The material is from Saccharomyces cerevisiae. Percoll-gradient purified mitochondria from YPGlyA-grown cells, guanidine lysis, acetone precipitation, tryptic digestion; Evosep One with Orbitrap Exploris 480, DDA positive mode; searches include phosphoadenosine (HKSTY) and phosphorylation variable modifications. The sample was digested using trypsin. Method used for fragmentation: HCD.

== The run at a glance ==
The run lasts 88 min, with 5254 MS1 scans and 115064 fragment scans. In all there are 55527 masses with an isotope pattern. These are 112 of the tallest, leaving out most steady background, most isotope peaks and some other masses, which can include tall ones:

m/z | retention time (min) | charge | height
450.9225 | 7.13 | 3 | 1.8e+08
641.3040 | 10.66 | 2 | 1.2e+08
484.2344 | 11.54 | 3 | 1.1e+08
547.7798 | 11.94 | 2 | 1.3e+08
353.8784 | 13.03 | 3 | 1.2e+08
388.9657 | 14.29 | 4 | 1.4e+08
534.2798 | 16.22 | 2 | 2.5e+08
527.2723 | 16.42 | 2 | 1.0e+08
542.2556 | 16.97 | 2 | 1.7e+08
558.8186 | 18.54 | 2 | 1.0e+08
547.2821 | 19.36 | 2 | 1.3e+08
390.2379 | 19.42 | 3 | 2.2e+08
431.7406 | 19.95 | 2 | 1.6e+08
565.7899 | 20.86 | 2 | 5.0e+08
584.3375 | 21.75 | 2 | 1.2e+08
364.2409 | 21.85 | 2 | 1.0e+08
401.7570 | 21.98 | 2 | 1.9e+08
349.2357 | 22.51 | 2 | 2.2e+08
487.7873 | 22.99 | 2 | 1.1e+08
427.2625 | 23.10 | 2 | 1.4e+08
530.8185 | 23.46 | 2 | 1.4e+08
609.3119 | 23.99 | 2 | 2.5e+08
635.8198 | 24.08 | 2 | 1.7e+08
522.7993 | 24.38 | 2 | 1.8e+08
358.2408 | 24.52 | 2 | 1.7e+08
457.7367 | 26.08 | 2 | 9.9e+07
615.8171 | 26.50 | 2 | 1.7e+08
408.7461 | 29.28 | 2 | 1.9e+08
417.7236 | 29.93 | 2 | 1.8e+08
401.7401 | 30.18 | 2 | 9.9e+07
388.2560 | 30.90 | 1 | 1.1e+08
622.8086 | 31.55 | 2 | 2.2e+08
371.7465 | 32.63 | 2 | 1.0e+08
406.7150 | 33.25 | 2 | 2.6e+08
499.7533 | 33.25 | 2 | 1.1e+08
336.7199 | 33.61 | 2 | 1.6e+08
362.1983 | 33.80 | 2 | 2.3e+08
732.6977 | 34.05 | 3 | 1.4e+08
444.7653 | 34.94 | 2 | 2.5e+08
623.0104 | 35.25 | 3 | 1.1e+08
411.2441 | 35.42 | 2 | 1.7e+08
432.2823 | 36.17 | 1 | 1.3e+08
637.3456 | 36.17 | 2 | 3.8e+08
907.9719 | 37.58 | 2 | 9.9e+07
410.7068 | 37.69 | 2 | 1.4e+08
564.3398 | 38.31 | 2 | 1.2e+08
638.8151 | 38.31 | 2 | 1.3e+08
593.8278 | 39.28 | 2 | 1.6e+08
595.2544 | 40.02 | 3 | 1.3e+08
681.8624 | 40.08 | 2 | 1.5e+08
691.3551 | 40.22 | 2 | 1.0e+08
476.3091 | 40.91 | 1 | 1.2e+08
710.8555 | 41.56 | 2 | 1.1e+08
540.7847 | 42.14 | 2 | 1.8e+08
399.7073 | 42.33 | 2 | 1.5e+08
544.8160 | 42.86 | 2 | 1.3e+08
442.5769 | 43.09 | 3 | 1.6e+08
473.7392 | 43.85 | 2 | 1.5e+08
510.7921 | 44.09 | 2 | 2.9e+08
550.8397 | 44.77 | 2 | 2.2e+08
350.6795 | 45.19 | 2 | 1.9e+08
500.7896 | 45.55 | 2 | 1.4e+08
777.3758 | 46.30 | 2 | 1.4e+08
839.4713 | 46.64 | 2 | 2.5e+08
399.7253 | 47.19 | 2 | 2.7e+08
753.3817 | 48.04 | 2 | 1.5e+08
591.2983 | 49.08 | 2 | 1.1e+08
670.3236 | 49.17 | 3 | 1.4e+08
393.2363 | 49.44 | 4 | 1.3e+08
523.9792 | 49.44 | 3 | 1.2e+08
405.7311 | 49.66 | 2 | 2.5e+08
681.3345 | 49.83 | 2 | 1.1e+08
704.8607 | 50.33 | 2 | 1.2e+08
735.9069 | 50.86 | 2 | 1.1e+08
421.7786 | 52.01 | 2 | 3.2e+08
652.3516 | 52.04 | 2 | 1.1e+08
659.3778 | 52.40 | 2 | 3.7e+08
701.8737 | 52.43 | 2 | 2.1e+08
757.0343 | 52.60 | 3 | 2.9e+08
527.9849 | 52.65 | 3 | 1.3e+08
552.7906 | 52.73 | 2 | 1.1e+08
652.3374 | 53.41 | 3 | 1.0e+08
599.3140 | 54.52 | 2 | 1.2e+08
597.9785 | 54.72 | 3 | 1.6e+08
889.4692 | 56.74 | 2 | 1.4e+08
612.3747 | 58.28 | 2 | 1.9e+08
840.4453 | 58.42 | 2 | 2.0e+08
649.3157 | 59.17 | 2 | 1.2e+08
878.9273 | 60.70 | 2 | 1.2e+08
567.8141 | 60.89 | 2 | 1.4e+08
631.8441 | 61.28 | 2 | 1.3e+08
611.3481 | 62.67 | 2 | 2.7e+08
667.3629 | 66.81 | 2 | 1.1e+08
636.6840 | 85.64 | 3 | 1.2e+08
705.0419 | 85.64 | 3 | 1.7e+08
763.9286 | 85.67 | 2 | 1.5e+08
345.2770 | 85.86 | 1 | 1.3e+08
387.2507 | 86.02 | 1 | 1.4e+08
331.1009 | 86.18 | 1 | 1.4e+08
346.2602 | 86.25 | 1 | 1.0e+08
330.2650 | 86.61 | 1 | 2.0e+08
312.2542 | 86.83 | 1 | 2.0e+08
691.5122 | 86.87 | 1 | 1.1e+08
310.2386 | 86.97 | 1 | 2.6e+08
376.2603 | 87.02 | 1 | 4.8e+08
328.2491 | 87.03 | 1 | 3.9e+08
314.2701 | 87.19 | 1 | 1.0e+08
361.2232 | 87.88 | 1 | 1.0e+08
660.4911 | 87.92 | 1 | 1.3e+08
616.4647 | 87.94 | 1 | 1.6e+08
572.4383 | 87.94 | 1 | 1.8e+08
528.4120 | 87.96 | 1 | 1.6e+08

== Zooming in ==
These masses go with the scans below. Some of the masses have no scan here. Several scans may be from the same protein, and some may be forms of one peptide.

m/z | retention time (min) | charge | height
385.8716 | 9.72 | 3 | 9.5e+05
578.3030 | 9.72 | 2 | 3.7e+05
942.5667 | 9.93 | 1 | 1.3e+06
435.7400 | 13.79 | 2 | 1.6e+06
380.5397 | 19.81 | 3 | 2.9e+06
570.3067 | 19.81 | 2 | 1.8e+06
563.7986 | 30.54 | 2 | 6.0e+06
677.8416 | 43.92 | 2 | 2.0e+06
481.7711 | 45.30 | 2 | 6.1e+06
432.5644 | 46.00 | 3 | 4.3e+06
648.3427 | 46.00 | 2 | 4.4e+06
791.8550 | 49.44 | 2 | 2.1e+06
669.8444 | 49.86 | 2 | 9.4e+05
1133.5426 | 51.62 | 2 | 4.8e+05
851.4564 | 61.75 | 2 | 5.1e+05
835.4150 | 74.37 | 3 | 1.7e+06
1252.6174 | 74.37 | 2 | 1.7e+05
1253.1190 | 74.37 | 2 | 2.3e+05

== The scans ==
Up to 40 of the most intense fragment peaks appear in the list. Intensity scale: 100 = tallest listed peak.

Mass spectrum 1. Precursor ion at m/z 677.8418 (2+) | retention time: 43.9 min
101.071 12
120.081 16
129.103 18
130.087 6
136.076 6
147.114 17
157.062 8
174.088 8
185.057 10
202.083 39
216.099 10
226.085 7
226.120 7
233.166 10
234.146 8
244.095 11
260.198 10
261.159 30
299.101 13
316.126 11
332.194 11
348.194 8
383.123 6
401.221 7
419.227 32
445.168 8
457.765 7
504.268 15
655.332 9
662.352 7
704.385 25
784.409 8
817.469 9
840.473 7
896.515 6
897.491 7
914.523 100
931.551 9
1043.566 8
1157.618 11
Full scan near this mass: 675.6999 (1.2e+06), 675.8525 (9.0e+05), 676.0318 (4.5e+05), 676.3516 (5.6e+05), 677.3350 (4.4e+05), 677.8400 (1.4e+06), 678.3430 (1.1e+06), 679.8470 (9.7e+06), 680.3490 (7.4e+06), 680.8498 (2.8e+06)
Proposed sequence: NSQEIVNM[Oxidation]YLK
Probability: 90%
Explained peaks: 101.071 imm(Q) | 129.103 y1-H2O+ | 130.087 y1-NH3+ | 136.076 imm(Y) | 147.114 y1+ | 174.088 a2+ | 185.057 b2-NH3+ | 202.083 b2+ | 260.198 y2+ | 504.268 y8-H2O++

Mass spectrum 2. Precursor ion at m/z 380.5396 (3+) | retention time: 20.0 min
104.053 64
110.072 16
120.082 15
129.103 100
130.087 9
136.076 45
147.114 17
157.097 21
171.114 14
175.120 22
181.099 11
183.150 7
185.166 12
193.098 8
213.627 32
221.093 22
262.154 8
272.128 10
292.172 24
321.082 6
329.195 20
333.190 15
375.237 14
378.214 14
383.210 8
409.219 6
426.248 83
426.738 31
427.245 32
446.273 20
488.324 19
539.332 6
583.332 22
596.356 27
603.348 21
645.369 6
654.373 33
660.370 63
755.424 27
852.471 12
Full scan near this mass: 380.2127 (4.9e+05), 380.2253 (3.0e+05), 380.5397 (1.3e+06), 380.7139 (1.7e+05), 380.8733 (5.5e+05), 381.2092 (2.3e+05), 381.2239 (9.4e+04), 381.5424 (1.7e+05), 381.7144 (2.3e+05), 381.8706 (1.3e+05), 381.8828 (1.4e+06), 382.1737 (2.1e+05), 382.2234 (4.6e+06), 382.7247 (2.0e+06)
Proposed sequence: GVMPTAHLSAR
Probability: 99%
Explained peaks: 104.053 imm(M) | 110.072 imm(H) | 129.103 a2+ | 157.097 b2+ | 175.120 y1+ | 292.172 y5++ | 333.190 y3+ | 378.214 y7++ | 409.219 internal AHLS | 426.738 y8++ | 446.273 y4+ | 583.332 y5+ | 654.373 y6+ | 755.424 y7+ | 852.471 y8+

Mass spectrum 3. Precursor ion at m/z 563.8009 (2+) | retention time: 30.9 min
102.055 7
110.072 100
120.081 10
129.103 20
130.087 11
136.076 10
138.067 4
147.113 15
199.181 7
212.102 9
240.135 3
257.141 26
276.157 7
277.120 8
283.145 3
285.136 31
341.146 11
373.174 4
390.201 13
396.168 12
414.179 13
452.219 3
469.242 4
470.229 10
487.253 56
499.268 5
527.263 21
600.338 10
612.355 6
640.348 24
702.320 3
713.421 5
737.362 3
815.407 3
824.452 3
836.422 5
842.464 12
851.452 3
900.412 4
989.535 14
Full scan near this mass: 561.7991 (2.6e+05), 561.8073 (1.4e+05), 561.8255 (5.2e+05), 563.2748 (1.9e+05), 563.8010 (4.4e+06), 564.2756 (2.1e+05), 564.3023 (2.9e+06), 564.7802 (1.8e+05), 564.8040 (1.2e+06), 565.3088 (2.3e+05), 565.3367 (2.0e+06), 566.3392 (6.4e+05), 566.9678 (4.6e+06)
Proposed sequence: HFEILPNEK
Probability: 99%
Explained peaks: 102.055 imm(E) | 110.072 imm(H) | 120.081 imm(F) | 129.103 y1-H2O+ | 130.087 y1-NH3+ | 147.113 y1+ | 257.141 a2+ | 276.157 y2+ | 277.120 internal FE | 285.136 b2+ | 341.146 internal PNE | 373.174 y3-NH3+ | 390.201 y3+ | 396.168 b3-H2O+ | 414.179 b3+ | 469.242 y4-H2O+ | 470.229 y4-NH3+ | 487.253 y4+ | 499.268 a4+ | 527.263 b4+ | 600.338 y5+ | 612.355 a5+ | 640.348 b5+ | 713.421 y6+ | 824.452 y7-H2O+ | 842.464 y7+ | 851.452 b7+ | 989.535 y8+

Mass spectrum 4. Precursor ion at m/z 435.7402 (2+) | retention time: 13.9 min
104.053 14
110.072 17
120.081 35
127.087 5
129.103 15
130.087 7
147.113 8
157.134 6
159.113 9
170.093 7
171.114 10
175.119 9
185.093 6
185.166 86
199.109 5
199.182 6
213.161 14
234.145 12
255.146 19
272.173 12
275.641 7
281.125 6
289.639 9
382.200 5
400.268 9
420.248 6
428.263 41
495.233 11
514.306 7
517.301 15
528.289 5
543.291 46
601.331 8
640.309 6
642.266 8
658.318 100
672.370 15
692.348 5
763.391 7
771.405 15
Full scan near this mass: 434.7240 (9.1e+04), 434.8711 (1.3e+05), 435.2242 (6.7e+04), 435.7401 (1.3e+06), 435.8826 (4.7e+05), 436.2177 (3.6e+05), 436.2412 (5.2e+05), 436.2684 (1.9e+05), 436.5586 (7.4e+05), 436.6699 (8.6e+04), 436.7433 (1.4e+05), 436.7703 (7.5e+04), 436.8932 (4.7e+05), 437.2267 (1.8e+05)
Proposed sequence: VIDN[Deamidated]GVPR
Probability: 99%
Explained peaks: 175.119 y1+ | 185.166 a2+ | 213.161 b2+ | 255.146 y2-NH3+ | 272.173 y2+ | 428.263 y4+ | 543.291 y5+ | 640.309 y6-H2O+ | 658.318 y6+ | 771.405 y7+

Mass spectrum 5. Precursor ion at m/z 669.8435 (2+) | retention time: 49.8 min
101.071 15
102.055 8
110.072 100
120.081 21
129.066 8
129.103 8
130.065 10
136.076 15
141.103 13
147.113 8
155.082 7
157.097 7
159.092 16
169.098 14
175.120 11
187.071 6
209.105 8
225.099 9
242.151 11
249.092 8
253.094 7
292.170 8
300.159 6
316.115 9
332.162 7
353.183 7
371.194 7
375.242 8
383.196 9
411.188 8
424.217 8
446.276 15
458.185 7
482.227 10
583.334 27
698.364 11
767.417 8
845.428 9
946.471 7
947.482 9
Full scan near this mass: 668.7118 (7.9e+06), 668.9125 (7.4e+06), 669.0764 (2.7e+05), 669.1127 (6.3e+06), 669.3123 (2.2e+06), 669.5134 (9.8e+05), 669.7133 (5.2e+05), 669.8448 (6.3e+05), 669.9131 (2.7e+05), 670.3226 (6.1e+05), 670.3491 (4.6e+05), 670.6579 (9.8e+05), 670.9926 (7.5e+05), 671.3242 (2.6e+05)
Proposed sequence: NSQEIVNMYLK
Probability: 60%
Competing matches: something unlisted [40%]
Explained peaks: 101.071 imm(Q) | 102.055 imm(E) | 129.103 y1-H2O+ | 136.076 imm(Y) | 147.113 y1+ | 767.417 y6+

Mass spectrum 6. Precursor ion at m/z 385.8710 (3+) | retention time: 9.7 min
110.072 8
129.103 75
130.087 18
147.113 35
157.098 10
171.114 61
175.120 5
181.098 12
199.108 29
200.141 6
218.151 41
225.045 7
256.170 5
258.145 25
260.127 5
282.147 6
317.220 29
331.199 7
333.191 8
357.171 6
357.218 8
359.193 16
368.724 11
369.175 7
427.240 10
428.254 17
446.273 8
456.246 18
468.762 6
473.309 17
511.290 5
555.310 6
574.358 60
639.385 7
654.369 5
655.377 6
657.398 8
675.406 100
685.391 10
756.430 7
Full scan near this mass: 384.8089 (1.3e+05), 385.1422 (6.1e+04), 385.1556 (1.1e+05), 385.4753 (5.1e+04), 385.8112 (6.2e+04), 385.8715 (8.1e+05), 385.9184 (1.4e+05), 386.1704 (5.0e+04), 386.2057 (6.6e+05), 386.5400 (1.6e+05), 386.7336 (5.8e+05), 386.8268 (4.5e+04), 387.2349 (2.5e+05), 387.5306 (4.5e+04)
Against scan 2, the neutral mass is about 15.99 Da heavier. The peaks in common include scan 2's b2+, y1+, y3+, y4+ and y6+.
Proposed sequence: GVM[Oxidation]PTAHLSAR
Probability: 99%
Explained peaks: 110.072 imm(H) | 129.103 a2+ | 157.098 b2+ | 175.120 y1+ | 333.191 y3+ | 446.273 y4+ | 654.369 y6+

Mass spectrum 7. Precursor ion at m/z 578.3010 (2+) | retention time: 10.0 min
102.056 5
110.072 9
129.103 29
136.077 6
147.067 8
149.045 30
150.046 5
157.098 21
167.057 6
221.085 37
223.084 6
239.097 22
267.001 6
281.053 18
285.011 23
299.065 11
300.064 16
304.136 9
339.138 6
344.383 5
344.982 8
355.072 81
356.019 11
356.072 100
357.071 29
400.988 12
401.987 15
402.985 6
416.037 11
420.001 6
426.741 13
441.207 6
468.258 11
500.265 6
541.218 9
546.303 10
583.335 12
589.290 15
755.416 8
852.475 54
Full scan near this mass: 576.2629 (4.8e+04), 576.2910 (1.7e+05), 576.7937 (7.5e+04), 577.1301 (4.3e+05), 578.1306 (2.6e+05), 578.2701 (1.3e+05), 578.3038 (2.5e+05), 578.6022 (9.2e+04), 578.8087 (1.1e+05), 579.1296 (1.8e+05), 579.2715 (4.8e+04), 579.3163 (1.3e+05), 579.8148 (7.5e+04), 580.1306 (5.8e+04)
Relative to scan 2, the neutral mass is about 15.99 Da heavier. The peaks in common include scan 2's b2+, y5+, y7+, y8+ and y8++.
Proposed sequence: GVM[Oxidation]PTAHLSAR
Probability: 90%
Explained peaks: 110.072 imm(H) | 129.103 a2+ | 157.098 b2+ | 304.136 b3+ | 426.741 y8++ | 546.303 prec-CH4SO++ | 583.335 y5+ | 755.416 y7+ | 852.475 y8+

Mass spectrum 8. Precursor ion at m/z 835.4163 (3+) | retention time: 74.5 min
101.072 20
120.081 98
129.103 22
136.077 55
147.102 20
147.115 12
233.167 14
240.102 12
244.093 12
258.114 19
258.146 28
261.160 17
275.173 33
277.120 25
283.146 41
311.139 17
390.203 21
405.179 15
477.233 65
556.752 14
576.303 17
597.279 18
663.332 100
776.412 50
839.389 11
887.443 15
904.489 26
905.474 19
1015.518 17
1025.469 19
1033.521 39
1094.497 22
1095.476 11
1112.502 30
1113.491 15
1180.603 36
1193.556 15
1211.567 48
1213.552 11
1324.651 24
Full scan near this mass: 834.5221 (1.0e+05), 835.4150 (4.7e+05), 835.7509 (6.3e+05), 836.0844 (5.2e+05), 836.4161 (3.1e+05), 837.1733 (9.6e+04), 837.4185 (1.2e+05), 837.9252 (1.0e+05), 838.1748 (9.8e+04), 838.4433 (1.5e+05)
Proposed sequence: YFGLDKDADSVLFEQLSVSDQK
Probability: 99%
Explained peaks: 101.072 imm(Q) | 120.081 imm(F) | 129.103 y1-H2O+ | 136.077 imm(Y) | 147.115 y1+ | 233.167 internal LF-CO | 244.093 internal DQ | 258.146 y2-NH3+ | 261.160 internal LF | 275.173 y2+ | 277.120 internal FE | 283.146 a2+ | 311.139 b2+ | 390.203 y3+ | 405.179 internal FEQ | 477.233 y4+ | 556.752 b10++ | 576.303 y5+ | 597.279 b11-H2O++ | 663.332 y6+ | 776.412 y7+ | 839.389 b7+ | 887.443 y8-NH3+ | 904.489 y8+ | 1015.518 y9-H2O+ | 1025.469 b9+ | 1033.521 y9+ | 1094.497 b10-H2O+ | 1095.476 b10-NH3+ | 1112.502 b10+ | 1180.603 y10+ | 1193.556 b11-H2O+ | 1211.567 b11+ | 1324.651 b12+

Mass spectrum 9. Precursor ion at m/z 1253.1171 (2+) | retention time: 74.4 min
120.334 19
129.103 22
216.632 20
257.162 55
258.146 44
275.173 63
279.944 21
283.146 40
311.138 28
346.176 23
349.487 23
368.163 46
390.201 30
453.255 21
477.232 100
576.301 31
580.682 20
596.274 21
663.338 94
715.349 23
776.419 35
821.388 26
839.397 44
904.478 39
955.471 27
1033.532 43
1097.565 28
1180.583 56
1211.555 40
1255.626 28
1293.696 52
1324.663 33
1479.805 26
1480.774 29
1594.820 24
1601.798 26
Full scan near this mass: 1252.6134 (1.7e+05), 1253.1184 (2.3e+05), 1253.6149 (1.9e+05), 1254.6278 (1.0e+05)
Proposed sequence: YFGLDKDADSVLFEQLSVSDQK via the M+1 peak
Probability: 99%
Explained peaks: 129.103 y1-H2O+ | 257.162 y2-H2O+ | 258.146 y2-NH3+ | 275.173 y2+ | 283.146 a2+ | 311.138 b2+ | 368.163 b3+ | 390.201 y3+ | 477.232 y4+ | 576.301 y5+ | 596.274 b5+ | 663.338 y6+ | 776.419 y7+ | 821.388 b7-H2O+ | 839.397 b7+ | 904.478 y8+ | 1033.532 y9+ | 1097.565 y20++ | 1180.583 y10+ | 1211.555 b11+ | 1293.696 y11+ | 1324.663 b12+ | 1594.820 y14+

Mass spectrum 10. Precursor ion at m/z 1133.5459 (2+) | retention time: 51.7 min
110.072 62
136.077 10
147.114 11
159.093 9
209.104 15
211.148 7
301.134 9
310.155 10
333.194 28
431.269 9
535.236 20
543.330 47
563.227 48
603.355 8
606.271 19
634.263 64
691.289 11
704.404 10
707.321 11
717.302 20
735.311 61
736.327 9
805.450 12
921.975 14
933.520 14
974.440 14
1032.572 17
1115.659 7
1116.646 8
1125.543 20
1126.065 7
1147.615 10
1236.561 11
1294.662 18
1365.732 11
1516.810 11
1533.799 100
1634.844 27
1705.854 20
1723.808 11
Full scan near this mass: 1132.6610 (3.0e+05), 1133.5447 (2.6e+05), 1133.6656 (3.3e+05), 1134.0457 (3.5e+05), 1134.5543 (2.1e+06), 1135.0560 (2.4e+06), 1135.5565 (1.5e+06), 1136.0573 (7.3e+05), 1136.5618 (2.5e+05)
Proposed sequence: ESVATGYHEASSNNYLPIWK
Probability: 90%
Explained peaks: 110.072 imm(H) | 136.077 imm(Y) | 147.114 y1+ | 159.093 imm(W) | 333.194 y2+ | 543.330 y4+ | 933.520 y7+ | 974.440 b9+

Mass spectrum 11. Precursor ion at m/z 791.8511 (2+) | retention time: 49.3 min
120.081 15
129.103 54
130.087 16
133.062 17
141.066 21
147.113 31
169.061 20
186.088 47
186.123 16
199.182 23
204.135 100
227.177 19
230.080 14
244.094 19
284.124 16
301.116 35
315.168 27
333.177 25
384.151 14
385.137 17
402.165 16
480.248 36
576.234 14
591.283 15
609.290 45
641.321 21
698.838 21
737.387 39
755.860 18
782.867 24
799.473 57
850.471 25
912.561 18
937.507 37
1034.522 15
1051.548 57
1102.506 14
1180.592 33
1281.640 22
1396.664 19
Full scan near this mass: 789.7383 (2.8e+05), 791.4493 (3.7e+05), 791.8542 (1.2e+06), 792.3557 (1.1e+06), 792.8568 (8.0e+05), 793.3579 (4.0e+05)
Proposed sequence: LISPGEYEIGDM[Oxidation]EN
Probability: 60%
Competing matches: something unlisted [40%]
Explained peaks: 133.062 y1+ | 199.182 a2+ | 227.177 b2+ | 244.094 y2-H2O+

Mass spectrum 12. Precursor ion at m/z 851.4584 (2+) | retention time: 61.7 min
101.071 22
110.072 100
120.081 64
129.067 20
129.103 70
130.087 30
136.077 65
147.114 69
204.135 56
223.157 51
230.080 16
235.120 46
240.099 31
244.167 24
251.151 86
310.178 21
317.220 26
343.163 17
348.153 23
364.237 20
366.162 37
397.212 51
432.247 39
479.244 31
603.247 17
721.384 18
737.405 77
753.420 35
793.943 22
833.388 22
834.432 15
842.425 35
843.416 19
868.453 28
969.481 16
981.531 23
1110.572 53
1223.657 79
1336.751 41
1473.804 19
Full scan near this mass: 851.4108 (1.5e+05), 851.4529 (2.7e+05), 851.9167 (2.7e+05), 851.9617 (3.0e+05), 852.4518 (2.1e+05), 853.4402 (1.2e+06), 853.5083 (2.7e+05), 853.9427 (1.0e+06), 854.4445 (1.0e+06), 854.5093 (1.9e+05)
Proposed sequence: MPHLIELDGLSVSYK
Probability: 90%
Explained peaks: 110.072 imm(H) | 129.103 y1-H2O+ | 130.087 y1-NH3+ | 136.077 imm(Y) | 147.114 y1+ | 223.157 internal HL-CO | 235.120 internal PH | 251.151 internal HL | 310.178 y2+ | 348.153 b3-H2O+ | 364.237 internal HLI | 366.162 b3+ | 397.212 y3+ | 479.244 b4+ | 737.405 y13++ | 753.420 y7+ | 868.453 y8+ | 981.531 y9+ | 1110.572 y10+ | 1223.657 y11+ | 1336.751 y12+ | 1473.804 y13+

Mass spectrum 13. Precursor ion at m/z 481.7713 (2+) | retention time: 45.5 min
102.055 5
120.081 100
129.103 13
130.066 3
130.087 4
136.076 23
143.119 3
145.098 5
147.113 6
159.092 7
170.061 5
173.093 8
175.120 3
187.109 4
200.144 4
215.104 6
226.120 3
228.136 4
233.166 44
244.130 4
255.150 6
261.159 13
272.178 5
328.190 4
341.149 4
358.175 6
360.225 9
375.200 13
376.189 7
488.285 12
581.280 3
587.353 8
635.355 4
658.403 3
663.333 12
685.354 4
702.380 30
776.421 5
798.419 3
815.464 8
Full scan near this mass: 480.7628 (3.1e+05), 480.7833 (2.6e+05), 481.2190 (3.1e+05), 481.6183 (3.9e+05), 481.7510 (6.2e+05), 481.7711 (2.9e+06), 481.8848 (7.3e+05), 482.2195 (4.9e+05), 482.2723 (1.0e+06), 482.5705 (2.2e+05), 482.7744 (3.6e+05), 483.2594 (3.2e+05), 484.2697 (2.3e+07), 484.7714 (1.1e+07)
Proposed sequence: FLDVLNNK
Probability: 99%
Explained peaks: 120.081 imm(F) | 129.103 y1-H2O+ | 130.087 y1-NH3+ | 147.113 y1+ | 187.109 internal DV-CO | 215.104 internal DV | 228.136 internal LN | 233.166 a2+ | 244.130 y2-NH3+ | 261.159 b2+ | 328.190 internal LDV | 358.175 b3-H2O+ | 375.200 y3+ | 376.189 b3+ | 488.285 y4+ | 587.353 y5+ | 685.354 b6-NH3+ | 702.380 b6+ | 798.419 b7-H2O+ | 815.464 y7+

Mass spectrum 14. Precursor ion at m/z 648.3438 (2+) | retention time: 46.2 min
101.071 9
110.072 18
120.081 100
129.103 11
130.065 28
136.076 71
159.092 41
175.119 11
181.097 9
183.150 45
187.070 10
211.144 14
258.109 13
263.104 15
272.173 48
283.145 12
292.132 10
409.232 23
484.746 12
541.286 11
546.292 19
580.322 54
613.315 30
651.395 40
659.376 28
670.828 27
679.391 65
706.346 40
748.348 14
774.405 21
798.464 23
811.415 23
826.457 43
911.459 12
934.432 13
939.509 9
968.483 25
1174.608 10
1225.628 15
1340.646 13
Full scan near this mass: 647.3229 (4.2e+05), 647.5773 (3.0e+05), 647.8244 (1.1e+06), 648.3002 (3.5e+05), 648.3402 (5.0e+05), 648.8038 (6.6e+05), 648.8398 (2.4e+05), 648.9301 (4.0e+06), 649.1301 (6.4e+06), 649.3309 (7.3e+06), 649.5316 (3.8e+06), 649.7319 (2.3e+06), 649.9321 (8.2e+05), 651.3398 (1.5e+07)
Proposed sequence: GEAVLENLHWK
Probability: 90%
Explained peaks: 110.072 imm(H) | 129.103 y1-H2O+ | 159.092 imm(W) | 187.070 b2+ | 258.109 b3+ | 939.509 y7+

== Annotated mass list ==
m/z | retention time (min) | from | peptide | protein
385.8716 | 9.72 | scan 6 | GVM[Oxidation]PTAHLSAR | YDR061W
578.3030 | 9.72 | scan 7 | GVM[Oxidation]PTAHLSAR | YDR061W
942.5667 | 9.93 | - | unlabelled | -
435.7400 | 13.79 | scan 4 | VIDN[Deamidated]GVPR | YDR061W
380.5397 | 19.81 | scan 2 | GVMPTAHLSAR | YDR061W
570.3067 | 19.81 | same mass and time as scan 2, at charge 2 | GVMPTAHLSAR | YDR061W
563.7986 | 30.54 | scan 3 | HFEILPNEK | YDR061W
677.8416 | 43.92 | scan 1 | NSQEIVNM[Oxidation]YLK | YDR061W
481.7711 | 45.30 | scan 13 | FLDVLNNK | YDR061W
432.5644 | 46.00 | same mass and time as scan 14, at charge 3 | GEAVLENLHWK | YDR061W
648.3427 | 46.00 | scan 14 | GEAVLENLHWK | YDR061W
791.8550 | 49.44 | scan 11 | LISPGEYEIGDM[Oxidation]EN (uncertain) | YDR061W, if the peptide is right
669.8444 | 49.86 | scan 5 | NSQEIVNMYLK (uncertain) | YDR061W, if the peptide is right
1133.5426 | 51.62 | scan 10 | ESVATGYHEASSNNYLPIWK | YDR061W
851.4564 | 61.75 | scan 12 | MPHLIELDGLSVSYK | YDR061W
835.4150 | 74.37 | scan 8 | YFGLDKDADSVLFEQLSVSDQK | YDR061W
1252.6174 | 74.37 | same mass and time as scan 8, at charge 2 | YFGLDKDADSVLFEQLSVSDQK | YDR061W
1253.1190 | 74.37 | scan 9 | YFGLDKDADSVLFEQLSVSDQK via the M+1 peak | YDR061W

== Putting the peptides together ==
- Scans 1, 2, 3, 4, 6, 7, 8, 9, 10, 12, 13 and 14: 9 peptides of Uncharacterized ABC transporter ATP-binding protein YDR061W (YDR061W, Q12298). These scans cover residues 33-41, 52-59, 90-100, 303-328, 364-371, 408-427 and 432-464 of its 539 residues. Scans 5 and 11 may belong here too.